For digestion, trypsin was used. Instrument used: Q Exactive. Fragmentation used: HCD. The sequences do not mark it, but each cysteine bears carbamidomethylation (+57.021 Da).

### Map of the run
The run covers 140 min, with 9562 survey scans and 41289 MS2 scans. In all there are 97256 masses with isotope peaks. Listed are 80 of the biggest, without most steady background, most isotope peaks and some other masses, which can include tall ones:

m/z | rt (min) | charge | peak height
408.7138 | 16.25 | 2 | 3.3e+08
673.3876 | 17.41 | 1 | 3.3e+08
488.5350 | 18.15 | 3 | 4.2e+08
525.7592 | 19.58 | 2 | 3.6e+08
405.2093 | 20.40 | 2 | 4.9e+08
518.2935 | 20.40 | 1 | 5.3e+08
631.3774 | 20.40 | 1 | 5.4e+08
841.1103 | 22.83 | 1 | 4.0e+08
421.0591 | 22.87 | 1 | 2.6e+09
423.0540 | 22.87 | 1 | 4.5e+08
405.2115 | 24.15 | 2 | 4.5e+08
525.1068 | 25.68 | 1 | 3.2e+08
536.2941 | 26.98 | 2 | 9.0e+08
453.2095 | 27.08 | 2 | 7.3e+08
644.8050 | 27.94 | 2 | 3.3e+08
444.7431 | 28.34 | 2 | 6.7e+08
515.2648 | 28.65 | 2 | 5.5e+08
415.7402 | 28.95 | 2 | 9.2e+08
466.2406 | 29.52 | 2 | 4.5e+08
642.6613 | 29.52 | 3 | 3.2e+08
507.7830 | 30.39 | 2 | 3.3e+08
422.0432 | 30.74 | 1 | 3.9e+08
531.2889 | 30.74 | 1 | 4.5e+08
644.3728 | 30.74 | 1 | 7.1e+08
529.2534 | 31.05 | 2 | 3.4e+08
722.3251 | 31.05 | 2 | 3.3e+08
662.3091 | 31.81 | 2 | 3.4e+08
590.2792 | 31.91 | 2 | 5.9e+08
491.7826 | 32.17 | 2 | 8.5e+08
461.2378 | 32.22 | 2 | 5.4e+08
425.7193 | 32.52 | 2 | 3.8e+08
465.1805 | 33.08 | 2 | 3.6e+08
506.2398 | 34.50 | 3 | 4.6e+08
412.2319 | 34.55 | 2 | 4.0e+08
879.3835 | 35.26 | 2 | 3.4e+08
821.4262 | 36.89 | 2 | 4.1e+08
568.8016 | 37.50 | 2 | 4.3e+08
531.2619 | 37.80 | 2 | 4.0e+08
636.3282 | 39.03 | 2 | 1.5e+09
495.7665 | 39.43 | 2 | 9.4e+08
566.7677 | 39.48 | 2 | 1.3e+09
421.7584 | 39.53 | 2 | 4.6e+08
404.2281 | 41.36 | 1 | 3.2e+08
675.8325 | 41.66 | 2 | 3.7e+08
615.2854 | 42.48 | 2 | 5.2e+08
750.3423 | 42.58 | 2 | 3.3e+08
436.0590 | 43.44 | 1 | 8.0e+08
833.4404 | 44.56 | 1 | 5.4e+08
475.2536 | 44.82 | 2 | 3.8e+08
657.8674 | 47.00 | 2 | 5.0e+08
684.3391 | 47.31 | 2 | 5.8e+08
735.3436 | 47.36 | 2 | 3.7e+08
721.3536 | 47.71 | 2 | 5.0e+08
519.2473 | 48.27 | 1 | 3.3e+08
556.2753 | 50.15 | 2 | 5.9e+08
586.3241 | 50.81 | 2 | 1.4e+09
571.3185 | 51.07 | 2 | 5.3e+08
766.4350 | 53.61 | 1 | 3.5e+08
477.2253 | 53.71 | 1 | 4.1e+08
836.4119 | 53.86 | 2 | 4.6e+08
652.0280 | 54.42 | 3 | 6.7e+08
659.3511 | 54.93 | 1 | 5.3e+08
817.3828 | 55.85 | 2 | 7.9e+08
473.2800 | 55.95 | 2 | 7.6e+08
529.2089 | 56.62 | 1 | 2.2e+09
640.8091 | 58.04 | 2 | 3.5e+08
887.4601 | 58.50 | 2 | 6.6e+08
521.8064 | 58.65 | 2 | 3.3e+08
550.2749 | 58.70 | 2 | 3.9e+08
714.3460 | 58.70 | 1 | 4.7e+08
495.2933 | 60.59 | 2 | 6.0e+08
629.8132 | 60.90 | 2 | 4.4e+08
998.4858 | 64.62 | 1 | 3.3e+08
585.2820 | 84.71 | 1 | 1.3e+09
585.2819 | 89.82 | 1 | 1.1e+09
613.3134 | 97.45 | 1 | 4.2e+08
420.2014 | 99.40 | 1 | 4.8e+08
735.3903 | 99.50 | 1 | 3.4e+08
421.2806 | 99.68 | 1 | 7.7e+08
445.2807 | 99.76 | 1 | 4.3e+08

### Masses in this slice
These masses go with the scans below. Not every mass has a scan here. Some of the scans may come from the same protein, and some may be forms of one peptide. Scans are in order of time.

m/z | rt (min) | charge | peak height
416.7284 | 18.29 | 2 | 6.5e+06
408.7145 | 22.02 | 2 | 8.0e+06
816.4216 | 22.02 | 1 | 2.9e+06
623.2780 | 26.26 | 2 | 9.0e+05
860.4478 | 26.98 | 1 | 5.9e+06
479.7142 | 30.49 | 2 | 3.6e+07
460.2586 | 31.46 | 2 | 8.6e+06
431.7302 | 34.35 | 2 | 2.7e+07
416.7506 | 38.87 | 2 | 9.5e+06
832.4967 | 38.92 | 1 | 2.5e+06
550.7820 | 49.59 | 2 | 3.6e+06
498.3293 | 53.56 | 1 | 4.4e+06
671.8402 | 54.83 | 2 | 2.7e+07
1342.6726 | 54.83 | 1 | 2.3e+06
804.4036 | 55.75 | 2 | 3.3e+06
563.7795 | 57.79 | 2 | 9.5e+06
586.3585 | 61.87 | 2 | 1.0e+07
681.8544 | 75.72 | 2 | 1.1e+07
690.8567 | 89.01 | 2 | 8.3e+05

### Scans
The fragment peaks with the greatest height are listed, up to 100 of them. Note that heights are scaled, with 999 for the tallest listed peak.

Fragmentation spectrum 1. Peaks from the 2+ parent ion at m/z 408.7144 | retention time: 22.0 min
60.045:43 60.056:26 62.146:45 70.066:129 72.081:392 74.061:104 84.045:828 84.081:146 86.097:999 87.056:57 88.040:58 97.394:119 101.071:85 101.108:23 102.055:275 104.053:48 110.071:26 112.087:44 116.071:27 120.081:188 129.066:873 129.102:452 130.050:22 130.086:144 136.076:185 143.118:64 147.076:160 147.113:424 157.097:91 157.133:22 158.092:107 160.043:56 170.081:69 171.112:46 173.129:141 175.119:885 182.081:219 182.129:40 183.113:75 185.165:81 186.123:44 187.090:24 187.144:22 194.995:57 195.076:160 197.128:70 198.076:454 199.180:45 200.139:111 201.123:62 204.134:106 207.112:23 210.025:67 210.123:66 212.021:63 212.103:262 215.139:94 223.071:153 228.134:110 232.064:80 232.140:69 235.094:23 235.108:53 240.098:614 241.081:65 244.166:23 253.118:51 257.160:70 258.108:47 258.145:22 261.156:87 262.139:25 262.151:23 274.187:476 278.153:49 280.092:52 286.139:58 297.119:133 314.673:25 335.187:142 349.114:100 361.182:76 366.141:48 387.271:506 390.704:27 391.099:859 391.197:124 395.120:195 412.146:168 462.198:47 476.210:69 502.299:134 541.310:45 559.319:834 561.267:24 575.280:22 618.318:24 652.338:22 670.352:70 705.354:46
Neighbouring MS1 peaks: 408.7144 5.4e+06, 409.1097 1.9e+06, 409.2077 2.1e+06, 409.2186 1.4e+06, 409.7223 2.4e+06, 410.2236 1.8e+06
Ions assigned: 175.119 -> y(1) | 274.187 -> y(2) | 387.271 -> y(3) | 502.299 -> y(4) | 559.319 -> y(5) | 258.108 -> b(2) | 158.092 -> y(1)-NH3 | 257.160 -> y(2)-NH3 | 541.310 -> y(5)-H2O | 670.352 -> y(6)-NH3 | 335.187 -> y(6)-H2O^2 | 240.098 -> b(2)-H2O | 241.081 -> b(2)-NH3 | 297.119 -> b(3)-H2O | 412.146 -> b(4)-H2O | 102.055 -> a(1) | 286.139 -> internal GDL | 72.081 -> imm V | 84.045 -> imm E-H2O | 86.097 -> imm L/I | 88.040 -> imm D | 101.071 -> imm Q | 112.087 -> imm R-NH3
Candidates, best first: {"EQGDLVR": "very likely, 85%"}

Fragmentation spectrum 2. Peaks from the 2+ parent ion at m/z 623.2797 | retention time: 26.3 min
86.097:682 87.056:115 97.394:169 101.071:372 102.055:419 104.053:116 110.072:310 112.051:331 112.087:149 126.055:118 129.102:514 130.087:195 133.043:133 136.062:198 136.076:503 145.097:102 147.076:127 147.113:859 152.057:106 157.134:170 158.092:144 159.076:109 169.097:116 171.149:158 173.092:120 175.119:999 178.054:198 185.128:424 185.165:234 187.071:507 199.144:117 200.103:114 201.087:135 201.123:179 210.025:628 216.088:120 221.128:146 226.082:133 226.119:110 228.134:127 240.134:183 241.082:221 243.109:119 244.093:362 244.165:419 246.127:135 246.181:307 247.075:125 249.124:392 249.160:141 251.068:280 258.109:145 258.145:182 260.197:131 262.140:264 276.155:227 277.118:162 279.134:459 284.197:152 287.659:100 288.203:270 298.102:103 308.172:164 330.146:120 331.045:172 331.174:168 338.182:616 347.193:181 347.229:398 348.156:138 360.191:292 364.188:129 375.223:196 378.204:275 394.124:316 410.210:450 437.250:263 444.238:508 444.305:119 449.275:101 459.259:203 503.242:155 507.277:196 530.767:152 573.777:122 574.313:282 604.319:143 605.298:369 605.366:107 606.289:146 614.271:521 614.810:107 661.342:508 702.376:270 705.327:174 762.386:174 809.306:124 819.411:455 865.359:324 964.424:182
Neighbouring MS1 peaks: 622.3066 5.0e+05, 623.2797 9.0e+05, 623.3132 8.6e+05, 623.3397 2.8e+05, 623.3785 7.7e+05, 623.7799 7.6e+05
Ions assigned: 175.119 -> y(1) | 338.182 -> y(2) | 437.250 -> y(3) | 574.313 -> y(4) | 661.342 -> y(5) | 331.174 -> y(5)^2 | 762.386 -> y(6) | 819.411 -> y(7) | 410.210 -> y(7)^2 | 503.242 -> y(9)^2 | 241.082 -> b(2) | 298.102 -> b(3) | 809.306 -> b(8) | 158.092 -> y(1)-NH3 | 614.271 -> parent-H2O^2 | 226.082 -> internal GEG-H2O | 244.093 -> internal GEG | 101.071 -> imm Q | 102.055 -> imm E | 110.072 -> imm H | 112.087 -> imm R-NH3 | 136.076 -> imm Y
Candidates, best first: {"[Gln->pyro-Glu]-QEGEGTSHVYR": "near certain, 99%"}

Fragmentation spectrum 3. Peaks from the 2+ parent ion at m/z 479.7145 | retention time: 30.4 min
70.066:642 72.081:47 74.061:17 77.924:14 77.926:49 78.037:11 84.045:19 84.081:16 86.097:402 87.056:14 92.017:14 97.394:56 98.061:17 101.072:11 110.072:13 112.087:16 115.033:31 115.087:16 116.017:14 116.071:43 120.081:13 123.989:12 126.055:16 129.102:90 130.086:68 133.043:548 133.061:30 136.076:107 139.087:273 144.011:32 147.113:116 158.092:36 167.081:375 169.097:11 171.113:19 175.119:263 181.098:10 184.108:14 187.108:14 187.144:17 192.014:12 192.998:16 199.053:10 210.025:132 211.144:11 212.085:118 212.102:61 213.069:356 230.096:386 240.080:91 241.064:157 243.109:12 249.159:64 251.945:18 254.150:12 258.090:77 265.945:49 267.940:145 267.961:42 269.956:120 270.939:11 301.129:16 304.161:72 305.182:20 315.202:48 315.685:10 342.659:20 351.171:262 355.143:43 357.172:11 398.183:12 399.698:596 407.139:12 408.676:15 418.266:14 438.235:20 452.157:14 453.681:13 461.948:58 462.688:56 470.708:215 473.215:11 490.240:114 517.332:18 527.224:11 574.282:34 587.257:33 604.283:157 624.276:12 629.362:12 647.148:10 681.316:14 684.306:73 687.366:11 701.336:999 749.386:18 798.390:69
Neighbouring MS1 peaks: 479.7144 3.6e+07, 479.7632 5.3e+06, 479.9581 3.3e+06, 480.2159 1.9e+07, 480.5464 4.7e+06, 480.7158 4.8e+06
Ions assigned: 175.119 -> y(1) | 604.283 -> y(5) | 701.336 -> y(6) | 351.171 -> y(6)^2 | 798.390 -> y(7) | 399.698 -> y(7)^2 | 258.090 -> b(2) | 355.143 -> b(3) | 158.092 -> y(1)-NH3 | 587.257 -> y(5)-NH3 | 684.306 -> y(6)-NH3 | 342.659 -> y(6)-NH3^2 | 240.080 -> b(2)-H2O | 133.043 -> a(1) | 230.096 -> a(2) | 470.708 -> parent-H2O^2 | 527.224 -> internal PPCTA | 624.276 -> internal PPPCTA | 70.066 -> imm P | 74.061 -> imm T | 112.087 -> imm R-NH3
Candidates, best first: {"CPPPCTAR": "toss-up, 40%"}

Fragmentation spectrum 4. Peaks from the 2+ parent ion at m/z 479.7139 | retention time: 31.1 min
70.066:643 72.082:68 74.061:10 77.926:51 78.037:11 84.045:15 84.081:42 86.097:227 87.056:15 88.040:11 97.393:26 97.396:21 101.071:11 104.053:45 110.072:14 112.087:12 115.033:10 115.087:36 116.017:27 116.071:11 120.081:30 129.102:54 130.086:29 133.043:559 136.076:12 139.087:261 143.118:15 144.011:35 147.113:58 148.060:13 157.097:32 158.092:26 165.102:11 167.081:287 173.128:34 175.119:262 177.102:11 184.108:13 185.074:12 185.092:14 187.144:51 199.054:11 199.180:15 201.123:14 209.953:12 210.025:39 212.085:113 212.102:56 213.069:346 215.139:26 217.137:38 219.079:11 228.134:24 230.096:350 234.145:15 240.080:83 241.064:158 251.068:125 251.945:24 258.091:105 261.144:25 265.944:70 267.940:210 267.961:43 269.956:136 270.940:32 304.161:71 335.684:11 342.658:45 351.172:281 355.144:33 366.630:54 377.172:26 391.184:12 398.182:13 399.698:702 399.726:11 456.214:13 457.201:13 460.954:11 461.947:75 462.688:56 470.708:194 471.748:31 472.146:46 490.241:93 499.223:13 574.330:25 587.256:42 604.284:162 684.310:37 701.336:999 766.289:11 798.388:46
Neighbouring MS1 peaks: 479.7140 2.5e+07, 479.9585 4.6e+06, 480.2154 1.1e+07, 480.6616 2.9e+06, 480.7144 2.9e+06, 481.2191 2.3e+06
Ions assigned: 175.119 -> y(1) | 604.284 -> y(5) | 701.336 -> y(6) | 351.172 -> y(6)^2 | 798.388 -> y(7) | 399.698 -> y(7)^2 | 258.091 -> b(2) | 355.144 -> b(3) | 158.092 -> y(1)-NH3 | 587.256 -> y(5)-NH3 | 684.310 -> y(6)-NH3 | 342.658 -> y(6)-NH3^2 | 391.184 -> y(7)-NH3^2 | 240.080 -> b(2)-H2O | 133.043 -> a(1) | 230.096 -> a(2) | 470.708 -> parent-H2O^2 | 70.066 -> imm P | 74.061 -> imm T | 112.087 -> imm R-NH3
Candidates, best first: {"CPPPCTAR": "long shot, 30%"}

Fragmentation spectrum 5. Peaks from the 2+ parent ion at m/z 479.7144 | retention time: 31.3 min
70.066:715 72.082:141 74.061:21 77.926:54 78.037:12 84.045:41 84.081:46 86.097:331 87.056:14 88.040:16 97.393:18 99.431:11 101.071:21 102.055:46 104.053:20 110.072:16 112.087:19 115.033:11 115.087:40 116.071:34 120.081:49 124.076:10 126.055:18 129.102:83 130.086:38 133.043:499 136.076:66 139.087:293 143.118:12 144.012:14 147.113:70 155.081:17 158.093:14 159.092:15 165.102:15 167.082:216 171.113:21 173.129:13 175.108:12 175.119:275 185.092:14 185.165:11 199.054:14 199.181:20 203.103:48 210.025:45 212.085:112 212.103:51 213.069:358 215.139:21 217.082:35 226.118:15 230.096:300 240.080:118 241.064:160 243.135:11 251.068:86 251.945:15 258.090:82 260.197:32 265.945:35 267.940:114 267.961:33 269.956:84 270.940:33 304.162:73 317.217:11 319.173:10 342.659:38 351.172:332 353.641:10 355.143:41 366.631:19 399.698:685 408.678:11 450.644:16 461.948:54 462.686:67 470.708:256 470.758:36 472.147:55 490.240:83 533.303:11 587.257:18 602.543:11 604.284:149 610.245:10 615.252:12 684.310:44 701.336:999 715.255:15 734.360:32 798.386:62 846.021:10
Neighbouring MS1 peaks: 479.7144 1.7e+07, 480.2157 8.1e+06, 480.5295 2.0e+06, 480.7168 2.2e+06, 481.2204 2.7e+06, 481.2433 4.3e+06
Ions assigned: 175.119 -> y(1) | 604.284 -> y(5) | 701.336 -> y(6) | 351.172 -> y(6)^2 | 798.386 -> y(7) | 399.698 -> y(7)^2 | 258.090 -> b(2) | 355.143 -> b(3) | 158.093 -> y(1)-NH3 | 587.257 -> y(5)-NH3 | 684.310 -> y(6)-NH3 | 342.659 -> y(6)-NH3^2 | 240.080 -> b(2)-H2O | 133.043 -> a(1) | 230.096 -> a(2) | 470.708 -> parent-H2O^2 | 70.066 -> imm P | 74.061 -> imm T | 112.087 -> imm R-NH3
Candidates, best first: {"CPPPCTAR": "toss-up, 40%"}

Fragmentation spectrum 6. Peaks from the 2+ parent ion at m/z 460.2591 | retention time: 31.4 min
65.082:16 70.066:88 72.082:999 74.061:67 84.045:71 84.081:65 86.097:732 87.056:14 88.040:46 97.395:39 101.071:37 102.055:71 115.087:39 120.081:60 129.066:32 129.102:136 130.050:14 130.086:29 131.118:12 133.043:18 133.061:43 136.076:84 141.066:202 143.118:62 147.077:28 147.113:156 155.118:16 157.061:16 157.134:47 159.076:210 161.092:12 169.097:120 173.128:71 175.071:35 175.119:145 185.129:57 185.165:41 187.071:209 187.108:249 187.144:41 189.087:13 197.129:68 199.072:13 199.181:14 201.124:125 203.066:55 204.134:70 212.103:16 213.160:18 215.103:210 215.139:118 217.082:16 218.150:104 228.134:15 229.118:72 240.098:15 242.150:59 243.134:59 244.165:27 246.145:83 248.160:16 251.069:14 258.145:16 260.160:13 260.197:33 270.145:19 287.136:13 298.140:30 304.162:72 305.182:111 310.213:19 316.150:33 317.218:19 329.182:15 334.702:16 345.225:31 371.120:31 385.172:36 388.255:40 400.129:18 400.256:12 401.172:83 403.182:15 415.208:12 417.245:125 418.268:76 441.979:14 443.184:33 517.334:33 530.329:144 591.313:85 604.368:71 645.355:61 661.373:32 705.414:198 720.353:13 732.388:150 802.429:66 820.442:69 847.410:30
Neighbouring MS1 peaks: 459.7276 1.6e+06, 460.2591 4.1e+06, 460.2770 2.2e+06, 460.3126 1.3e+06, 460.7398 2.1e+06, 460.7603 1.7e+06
Ions assigned: 147.113 -> y(1) | 248.160 -> y(2) | 305.182 -> y(3) | 418.268 -> y(4) | 517.334 -> y(5) | 604.368 -> y(6) | 705.414 -> y(7) | 820.442 -> y(8) | 215.103 -> b(2) | 316.150 -> b(3) | 403.182 -> b(4) | 129.102 -> y(1)-H2O | 130.086 -> y(1)-NH3 | 400.256 -> y(4)-H2O | 201.124 -> y(4)-NH3^2 | 802.429 -> y(8)-H2O | 298.140 -> b(3)-H2O | 385.172 -> b(4)-H2O | 187.108 -> a(2) | 141.066 -> internal GT-H2O | 159.076 -> internal GT | 161.092 -> internal TS-CO | 185.165 -> internal VI-CO | 189.087 -> internal TS | 199.072 -> internal DT-H2O | 213.160 -> internal VI | 217.082 -> internal DT | 72.082 -> imm V | 74.061 -> imm T | 84.081 -> imm K-NH3 | 86.097 -> imm L/I | 88.040 -> imm D
Candidates, best first: {"VDTSVIGTK": "near certain, 99%"}

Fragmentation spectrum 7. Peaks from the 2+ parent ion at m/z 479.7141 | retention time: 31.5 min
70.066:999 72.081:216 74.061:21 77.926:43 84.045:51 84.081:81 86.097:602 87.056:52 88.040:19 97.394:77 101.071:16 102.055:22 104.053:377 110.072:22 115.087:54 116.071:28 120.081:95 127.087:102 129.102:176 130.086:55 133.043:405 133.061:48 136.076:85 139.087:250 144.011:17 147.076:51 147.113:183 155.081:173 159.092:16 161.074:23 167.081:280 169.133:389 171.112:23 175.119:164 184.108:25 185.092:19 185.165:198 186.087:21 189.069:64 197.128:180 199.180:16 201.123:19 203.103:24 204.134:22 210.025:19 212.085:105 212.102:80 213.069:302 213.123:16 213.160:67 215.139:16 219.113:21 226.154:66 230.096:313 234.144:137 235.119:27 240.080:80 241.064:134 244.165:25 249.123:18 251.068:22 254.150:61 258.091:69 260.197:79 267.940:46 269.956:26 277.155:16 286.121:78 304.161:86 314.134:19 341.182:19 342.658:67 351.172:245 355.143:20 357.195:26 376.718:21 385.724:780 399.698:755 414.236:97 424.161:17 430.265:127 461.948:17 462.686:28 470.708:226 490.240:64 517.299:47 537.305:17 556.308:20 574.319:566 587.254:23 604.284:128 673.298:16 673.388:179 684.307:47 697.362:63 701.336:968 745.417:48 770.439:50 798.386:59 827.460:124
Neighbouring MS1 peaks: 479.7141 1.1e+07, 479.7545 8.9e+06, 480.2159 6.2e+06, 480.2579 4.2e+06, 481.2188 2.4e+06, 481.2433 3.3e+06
Ions assigned: 175.119 -> y(1) | 604.284 -> y(5) | 701.336 -> y(6) | 351.172 -> y(6)^2 | 798.386 -> y(7) | 399.698 -> y(7)^2 | 258.091 -> b(2) | 355.143 -> b(3) | 587.254 -> y(5)-NH3 | 684.307 -> y(6)-NH3 | 342.658 -> y(6)-NH3^2 | 240.080 -> b(2)-H2O | 133.043 -> a(1) | 230.096 -> a(2) | 470.708 -> parent-H2O^2 | 70.066 -> imm P | 74.061 -> imm T
Candidates, best first: {"CPPPCTAR": "long shot, 25%"}

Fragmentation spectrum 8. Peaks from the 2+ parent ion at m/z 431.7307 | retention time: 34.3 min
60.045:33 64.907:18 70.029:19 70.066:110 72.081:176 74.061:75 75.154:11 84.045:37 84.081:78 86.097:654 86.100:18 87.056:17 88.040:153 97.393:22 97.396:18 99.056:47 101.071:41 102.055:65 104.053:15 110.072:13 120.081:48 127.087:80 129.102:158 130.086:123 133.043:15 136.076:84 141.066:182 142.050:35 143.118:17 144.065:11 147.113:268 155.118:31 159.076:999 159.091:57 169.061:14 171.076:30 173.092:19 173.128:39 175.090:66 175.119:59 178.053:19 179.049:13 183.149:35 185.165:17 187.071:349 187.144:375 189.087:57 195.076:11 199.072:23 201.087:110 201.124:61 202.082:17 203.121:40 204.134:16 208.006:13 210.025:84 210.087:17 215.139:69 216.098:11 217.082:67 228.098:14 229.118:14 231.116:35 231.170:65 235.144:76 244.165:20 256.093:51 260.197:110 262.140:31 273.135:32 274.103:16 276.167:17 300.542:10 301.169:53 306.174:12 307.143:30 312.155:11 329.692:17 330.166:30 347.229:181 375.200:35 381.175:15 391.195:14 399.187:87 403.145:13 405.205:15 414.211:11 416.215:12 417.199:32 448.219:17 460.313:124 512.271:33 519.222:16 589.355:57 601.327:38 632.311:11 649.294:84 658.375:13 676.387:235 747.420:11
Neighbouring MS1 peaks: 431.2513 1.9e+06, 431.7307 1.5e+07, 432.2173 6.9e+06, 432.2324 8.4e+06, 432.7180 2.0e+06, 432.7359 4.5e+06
Ions assigned: 147.113 -> y(1) | 260.197 -> y(2) | 347.229 -> y(3) | 460.313 -> y(4) | 589.355 -> y(5) | 217.082 -> b(2) | 274.103 -> b(3) | 403.145 -> b(4) | 129.102 -> y(1)-H2O | 130.086 -> y(1)-NH3 | 199.072 -> b(2)-H2O | 256.093 -> b(3)-H2O | 74.061 -> a(1) | 189.087 -> a(2) | 312.155 -> internal EIS-H2O | 330.166 -> internal EIS | 60.045 -> imm S | 84.045 -> imm E-H2O | 84.081 -> imm K-NH3 | 86.097 -> imm L/I | 88.040 -> imm D | 102.055 -> imm E
Candidates, best first: {"TDGEISIK": "near certain, 99%"}

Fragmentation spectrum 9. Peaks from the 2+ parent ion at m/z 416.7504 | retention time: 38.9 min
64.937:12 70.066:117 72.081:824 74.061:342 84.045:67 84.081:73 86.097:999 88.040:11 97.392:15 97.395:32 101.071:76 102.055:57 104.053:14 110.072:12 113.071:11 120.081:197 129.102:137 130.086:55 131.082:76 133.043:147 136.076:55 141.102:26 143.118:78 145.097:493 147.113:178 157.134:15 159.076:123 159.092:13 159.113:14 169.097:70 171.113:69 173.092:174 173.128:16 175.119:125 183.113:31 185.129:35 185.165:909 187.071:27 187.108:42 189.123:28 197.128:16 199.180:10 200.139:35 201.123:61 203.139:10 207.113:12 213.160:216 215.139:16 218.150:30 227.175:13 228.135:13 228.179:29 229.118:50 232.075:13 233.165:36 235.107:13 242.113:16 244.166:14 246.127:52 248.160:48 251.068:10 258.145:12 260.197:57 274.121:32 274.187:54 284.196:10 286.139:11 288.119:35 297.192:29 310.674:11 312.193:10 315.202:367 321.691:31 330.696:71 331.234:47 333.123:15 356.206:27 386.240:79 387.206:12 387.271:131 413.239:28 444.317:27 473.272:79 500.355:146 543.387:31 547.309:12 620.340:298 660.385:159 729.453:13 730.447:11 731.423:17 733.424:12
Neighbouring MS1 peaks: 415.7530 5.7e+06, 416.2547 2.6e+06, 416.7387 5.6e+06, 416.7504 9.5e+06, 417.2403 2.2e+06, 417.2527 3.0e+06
Ions assigned: 147.113 -> y(1) | 218.150 -> y(2) | 315.202 -> y(3) | 386.240 -> y(4) | 473.272 -> y(5) | 620.340 -> y(6) | 310.674 -> y(6)^2 | 733.424 -> y(7) | 213.160 -> b(2) | 129.102 -> y(1)-H2O | 130.086 -> y(1)-NH3 | 200.139 -> y(2)-H2O | 201.123 -> y(2)-NH3 | 297.192 -> y(3)-H2O | 228.135 -> y(5)-H2O^2 | 185.165 -> a(2) | 131.082 -> internal SA-CO | 141.102 -> internal AP-CO | 159.076 -> internal SA | 169.097 -> internal AP | 207.113 -> internal FS-CO | 235.107 -> internal FS | 70.066 -> imm P | 72.081 -> imm V | 84.081 -> imm K-NH3 | 86.097 -> imm L/I | 120.081 -> imm F
Candidates, best first: {"VIFSAPAK": "near certain, 99%"}

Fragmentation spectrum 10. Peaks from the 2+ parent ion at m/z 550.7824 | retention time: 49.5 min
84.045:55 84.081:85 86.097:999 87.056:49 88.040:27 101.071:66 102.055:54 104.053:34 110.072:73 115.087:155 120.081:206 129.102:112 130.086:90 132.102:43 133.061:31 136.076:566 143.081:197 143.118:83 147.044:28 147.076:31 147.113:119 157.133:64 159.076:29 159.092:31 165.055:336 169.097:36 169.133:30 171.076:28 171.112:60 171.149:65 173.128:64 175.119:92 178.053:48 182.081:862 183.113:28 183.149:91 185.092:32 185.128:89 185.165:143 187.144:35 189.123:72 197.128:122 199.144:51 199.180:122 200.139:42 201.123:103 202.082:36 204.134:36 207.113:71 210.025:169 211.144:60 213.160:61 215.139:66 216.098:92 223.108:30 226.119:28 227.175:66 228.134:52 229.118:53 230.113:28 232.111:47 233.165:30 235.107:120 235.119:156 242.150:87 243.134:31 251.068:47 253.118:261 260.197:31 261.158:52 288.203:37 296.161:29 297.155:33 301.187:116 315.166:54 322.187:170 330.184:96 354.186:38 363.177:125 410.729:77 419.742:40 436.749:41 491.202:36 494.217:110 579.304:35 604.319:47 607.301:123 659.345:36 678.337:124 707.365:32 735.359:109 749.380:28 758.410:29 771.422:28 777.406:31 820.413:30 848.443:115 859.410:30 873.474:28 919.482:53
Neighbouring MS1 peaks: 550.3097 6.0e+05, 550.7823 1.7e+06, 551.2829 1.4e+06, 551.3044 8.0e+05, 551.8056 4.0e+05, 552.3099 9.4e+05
Ions assigned: 182.081 -> y(1) | 253.118 -> y(2) | 859.410 -> y(7) | 143.081 -> b(2) | 242.150 -> b(3) | 604.319 -> b(6) | 735.359 -> b(7) | 848.443 -> b(8) | 919.482 -> b(9) | 235.107 -> y(2)-H2O | 115.087 -> a(2) | 707.365 -> a(7) | 363.177 -> internal PHQ | 494.217 -> internal PHQM | 607.301 -> internal PHQML | 678.337 -> internal PHQMLA | 84.045 -> imm Q-NH3 | 86.097 -> imm L/I | 101.071 -> imm Q | 104.053 -> imm M | 110.072 -> imm H | 136.076 -> imm Y
Candidates, best first: {"AAVPHQMLAY": "near certain, 98%"}

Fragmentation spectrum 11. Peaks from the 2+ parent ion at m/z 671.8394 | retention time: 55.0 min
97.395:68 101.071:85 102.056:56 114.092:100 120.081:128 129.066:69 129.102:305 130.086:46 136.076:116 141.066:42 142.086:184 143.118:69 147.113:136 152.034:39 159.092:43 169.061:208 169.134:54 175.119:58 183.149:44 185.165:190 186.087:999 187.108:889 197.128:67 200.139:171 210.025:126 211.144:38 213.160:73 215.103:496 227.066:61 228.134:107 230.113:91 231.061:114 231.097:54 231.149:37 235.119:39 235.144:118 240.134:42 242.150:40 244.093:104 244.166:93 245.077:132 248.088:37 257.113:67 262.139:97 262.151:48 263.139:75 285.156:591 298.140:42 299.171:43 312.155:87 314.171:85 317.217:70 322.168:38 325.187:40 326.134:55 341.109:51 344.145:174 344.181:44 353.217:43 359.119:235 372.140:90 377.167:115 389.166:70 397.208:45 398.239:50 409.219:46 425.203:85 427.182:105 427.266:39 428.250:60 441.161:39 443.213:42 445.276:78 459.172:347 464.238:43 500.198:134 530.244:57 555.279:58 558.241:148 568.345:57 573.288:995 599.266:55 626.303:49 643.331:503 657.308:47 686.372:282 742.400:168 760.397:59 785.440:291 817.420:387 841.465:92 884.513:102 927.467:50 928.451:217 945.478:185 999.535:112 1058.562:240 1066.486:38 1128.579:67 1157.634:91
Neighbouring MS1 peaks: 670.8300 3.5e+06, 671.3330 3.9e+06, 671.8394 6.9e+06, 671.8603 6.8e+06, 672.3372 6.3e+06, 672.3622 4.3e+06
Ions assigned: 147.113 -> y(1) | 262.139 -> y(2) | 377.167 -> y(3) | 573.288 -> y(5) | 686.372 -> y(6) | 785.440 -> y(7) | 884.513 -> y(8) | 999.535 -> y(9) | 1128.579 -> y(10) | 215.103 -> b(2) | 344.145 -> b(3) | 459.172 -> b(4) | 558.241 -> b(5) | 657.308 -> b(6) | 129.102 -> y(1)-H2O | 130.086 -> y(1)-NH3 | 555.279 -> y(5)-H2O | 326.134 -> b(3)-H2O | 441.161 -> b(4)-H2O | 187.108 -> a(2) | 530.244 -> a(5) | 312.155 -> internal PVD | 314.171 -> internal DVV | 427.182 -> internal PVDD | 443.213 -> internal VEDV | 102.056 -> imm E
Candidates, best first: {"DVEDVVIPVDDK": "near certain, 99%"}

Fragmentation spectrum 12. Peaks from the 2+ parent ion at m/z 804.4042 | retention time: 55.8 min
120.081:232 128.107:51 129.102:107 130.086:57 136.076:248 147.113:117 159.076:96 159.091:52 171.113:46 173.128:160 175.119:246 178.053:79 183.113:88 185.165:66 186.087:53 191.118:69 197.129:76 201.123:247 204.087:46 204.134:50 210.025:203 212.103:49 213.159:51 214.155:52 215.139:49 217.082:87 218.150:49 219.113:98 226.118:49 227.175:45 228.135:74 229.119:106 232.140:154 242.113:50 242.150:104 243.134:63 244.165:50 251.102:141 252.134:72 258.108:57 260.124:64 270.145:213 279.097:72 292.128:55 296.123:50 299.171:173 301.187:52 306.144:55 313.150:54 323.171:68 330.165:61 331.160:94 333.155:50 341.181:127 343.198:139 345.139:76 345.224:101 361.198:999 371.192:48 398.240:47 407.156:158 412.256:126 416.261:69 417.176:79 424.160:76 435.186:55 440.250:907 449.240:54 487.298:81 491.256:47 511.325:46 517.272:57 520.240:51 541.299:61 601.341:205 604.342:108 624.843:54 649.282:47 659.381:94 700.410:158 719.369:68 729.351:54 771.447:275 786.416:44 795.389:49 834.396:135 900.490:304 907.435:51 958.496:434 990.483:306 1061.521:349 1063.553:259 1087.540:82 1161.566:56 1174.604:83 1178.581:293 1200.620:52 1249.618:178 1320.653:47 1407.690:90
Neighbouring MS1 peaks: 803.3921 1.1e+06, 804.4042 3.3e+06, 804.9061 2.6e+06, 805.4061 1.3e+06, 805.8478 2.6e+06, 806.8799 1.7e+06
Ions assigned: 175.119 -> y(1) | 232.140 -> y(2) | 345.224 -> y(3) | 416.261 -> y(4) | 487.298 -> y(5) | 601.341 -> y(6) | 700.410 -> y(7) | 771.447 -> y(8) | 900.490 -> y(9) | 1063.553 -> y(10) | 1178.581 -> y(11) | 1249.618 -> y(12) | 1320.653 -> y(13) | 1407.690 -> y(14) | 201.123 -> b(2) | 183.113 -> b(2)-H2O | 270.145 -> b(3)-H2O | 341.181 -> b(4)-H2O | 173.128 -> a(2) | 242.113 -> internal TSA-H2O | 242.150 -> internal ALG | 258.108 -> internal AAD | 260.124 -> internal TSA | 331.160 -> internal TSAA | 345.139 -> internal SAAD | 136.076 -> imm Y
Candidates, best first: {"VTSAADYEAVNAALGR": "toss-up, 50%", "VTSAADYEAVNAAIGR": "toss-up, 50%"}

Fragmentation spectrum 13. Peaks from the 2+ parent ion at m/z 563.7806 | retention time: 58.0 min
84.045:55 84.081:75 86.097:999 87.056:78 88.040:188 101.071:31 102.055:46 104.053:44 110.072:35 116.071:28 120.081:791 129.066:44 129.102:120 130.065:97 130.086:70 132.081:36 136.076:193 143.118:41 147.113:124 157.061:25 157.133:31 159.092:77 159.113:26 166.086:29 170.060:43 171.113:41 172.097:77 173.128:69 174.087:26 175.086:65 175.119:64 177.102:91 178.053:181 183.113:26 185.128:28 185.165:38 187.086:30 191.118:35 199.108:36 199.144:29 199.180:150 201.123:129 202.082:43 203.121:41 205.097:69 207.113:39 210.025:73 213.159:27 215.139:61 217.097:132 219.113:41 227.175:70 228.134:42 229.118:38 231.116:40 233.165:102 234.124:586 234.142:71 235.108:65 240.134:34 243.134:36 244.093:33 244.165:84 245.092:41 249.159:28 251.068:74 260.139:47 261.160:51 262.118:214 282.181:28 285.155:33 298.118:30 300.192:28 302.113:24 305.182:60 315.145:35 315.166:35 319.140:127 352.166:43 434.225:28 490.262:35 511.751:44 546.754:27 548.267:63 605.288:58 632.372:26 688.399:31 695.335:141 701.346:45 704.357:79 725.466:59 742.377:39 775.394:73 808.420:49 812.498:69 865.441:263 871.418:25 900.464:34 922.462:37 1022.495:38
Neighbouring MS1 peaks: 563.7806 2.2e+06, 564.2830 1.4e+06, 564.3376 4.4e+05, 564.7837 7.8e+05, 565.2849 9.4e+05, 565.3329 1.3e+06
Ions assigned: 175.119 -> y(1) | 490.262 -> y(4) | 605.288 -> y(5) | 704.357 -> y(6) | 775.394 -> y(7) | 922.462 -> y(8) | 205.097 -> b(2) | 352.166 -> b(3) | 187.086 -> b(2)-H2O | 177.102 -> a(2) | 84.045 -> imm E-H2O | 88.040 -> imm D | 102.055 -> imm E | 120.081 -> imm F
Candidates, best first: {"GFFAVDESVR": "near certain, 99%"}

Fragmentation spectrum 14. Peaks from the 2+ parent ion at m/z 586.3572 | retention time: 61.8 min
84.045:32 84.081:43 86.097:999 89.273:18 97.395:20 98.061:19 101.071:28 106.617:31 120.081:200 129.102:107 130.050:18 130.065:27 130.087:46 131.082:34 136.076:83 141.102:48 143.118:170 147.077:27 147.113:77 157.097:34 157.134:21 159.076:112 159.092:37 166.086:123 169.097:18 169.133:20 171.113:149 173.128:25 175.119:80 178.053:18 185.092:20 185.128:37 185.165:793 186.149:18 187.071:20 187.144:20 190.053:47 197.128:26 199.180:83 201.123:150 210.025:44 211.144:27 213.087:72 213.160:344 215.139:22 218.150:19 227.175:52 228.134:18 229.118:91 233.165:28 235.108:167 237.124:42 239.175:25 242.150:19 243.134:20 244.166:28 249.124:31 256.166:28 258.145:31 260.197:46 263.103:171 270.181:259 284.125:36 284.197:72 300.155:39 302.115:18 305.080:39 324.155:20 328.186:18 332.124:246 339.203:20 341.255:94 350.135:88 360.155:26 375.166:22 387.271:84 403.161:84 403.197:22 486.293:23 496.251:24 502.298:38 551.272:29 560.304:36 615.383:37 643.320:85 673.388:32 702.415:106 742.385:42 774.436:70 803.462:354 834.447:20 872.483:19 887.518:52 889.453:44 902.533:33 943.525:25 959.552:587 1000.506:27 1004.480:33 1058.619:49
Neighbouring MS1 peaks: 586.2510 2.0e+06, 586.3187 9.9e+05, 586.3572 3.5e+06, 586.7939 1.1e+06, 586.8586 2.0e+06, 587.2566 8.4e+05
Ions assigned: 175.119 -> y(1) | 387.271 -> y(3) | 502.298 -> y(4) | 615.383 -> y(5) | 702.415 -> y(6) | 803.462 -> y(7) | 902.533 -> y(8) | 959.552 -> y(9) | 1058.619 -> y(10) | 213.160 -> b(2) | 270.181 -> b(3) | 185.165 -> a(2) | 129.102 -> internal VG-CO | 157.097 -> internal VG | 173.128 -> internal VT-CO | 201.123 -> internal VT | 229.118 -> internal LD | 256.166 -> internal VGV | 258.145 -> internal GVT | 328.186 -> internal DIV | 86.097 -> imm L/I
Candidates, best first: {"IVGVTSLDIVR": "near certain, 99%"}
Looks chimeric with: APDFVFYASR (2+, m/z 586.79): 169.097 -> b(2) | 284.125 -> b(3) | 496.251 -> y(4) | 643.320 -> y(5) | 742.385 -> y(6) | 889.453 -> y(7) | 1004.480 -> y(8)

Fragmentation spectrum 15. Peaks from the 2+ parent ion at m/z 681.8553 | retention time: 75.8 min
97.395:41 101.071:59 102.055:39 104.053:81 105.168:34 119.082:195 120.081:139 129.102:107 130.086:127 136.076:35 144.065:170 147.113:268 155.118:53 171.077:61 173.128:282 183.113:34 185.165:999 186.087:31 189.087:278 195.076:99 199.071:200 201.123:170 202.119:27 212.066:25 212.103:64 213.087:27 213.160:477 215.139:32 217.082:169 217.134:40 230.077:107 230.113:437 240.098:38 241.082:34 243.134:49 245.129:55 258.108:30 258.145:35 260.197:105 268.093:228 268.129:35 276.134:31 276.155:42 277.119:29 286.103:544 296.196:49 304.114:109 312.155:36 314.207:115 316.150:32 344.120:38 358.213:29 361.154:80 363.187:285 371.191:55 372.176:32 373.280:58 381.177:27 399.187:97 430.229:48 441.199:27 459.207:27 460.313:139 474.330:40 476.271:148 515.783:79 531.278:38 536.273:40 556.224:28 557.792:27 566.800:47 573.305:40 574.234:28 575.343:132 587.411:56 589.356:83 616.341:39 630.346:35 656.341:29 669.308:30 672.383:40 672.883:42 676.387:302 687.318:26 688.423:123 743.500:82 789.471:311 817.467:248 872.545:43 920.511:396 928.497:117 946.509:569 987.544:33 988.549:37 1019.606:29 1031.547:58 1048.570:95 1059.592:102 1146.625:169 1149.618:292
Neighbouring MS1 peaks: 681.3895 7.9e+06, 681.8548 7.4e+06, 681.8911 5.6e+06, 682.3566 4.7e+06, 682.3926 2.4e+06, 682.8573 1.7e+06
Ions assigned: 147.113 -> y(1) | 260.197 -> y(2) | 373.280 -> y(3) | 460.313 -> y(4) | 575.343 -> y(5) | 688.423 -> y(6) | 817.467 -> y(7) | 946.509 -> y(8) | 1059.592 -> y(9) | 1146.625 -> y(10) | 217.082 -> b(2) | 304.114 -> b(3) | 129.102 -> y(1)-H2O | 130.086 -> y(1)-NH3 | 928.497 -> y(8)-H2O | 199.071 -> b(2)-H2O | 286.103 -> b(3)-H2O | 399.187 -> b(4)-H2O | 189.087 -> a(2) | 296.196 -> internal SLL-H2O | 314.207 -> internal SLL | 316.150 -> internal IDS | 372.176 -> internal IQ[Deamidated]E | 459.207 -> internal SIQ[Deamidated]E | 102.055 -> imm E
Candidates, best first: {"DTSIQ[Deamidated]EIDSLLK": "near certain, 99%"}

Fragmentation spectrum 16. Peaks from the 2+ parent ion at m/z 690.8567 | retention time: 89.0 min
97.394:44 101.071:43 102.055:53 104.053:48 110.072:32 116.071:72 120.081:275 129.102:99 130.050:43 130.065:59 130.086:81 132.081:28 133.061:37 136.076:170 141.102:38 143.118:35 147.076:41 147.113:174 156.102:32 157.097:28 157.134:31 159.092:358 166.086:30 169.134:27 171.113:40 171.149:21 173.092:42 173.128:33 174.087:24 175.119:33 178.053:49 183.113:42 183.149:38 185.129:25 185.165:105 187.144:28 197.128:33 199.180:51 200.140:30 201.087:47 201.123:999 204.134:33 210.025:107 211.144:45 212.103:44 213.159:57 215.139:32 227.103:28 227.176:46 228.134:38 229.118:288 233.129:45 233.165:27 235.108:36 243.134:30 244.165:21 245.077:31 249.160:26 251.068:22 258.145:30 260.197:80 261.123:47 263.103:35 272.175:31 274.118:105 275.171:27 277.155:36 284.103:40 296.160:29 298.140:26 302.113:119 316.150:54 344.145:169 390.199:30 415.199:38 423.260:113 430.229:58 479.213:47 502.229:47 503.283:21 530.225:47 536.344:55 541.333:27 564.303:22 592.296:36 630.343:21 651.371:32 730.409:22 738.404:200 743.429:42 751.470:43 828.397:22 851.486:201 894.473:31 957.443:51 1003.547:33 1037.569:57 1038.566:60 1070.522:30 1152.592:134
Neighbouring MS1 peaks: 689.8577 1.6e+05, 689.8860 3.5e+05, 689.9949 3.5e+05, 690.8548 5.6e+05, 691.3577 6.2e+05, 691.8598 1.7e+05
Ions assigned: 147.113 -> y(1) | 260.197 -> y(2) | 423.260 -> y(3) | 536.344 -> y(4) | 651.371 -> y(5) | 738.404 -> y(6) | 851.486 -> y(7) | 1037.569 -> y(8) | 1152.592 -> y(9) | 229.118 -> b(2) | 344.145 -> b(3) | 530.225 -> b(4) | 129.102 -> y(1)-H2O | 130.086 -> y(1)-NH3 | 201.123 -> a(2) | 316.150 -> a(3) | 502.229 -> a(4) | 249.160 -> internal IY-CO | 274.118 -> internal DW-CO | 277.155 -> internal IY | 302.113 -> internal DW | 415.199 -> internal IDW | 479.213 -> internal SDIY | 136.076 -> imm Y | 159.092 -> imm W | 1038.566 -> y(8) iso1
Candidates, best first: {"DIDWLSDIYLK": "near certain, 99%"}

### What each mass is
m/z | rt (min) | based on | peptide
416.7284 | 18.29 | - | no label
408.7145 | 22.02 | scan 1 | EQGDLVR
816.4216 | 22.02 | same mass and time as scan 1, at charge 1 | EQGDLVR
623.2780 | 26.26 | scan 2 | [Gln->pyro-Glu]-QEGEGTSHVYR
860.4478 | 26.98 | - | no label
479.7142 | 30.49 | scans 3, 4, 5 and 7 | CPPPCTAR (only a guess)
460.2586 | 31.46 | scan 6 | VDTSVIGTK
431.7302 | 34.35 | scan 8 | TDGEISIK
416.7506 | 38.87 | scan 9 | VIFSAPAK
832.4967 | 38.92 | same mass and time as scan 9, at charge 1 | VIFSAPAK
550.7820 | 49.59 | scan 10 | AAVPHQMLAY
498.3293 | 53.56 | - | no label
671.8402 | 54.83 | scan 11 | DVEDVVIPVDDK
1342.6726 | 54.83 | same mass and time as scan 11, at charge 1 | DVEDVVIPVDDK
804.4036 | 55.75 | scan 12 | VTSAADYEAVNAALGR (I or L uncertain)
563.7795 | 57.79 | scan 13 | GFFAVDESVR
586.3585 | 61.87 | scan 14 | IVGVTSLDIVR
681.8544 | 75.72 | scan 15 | DTSIQ[Deamidated]EIDSLLK
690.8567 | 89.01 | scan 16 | DIDWLSDIYLK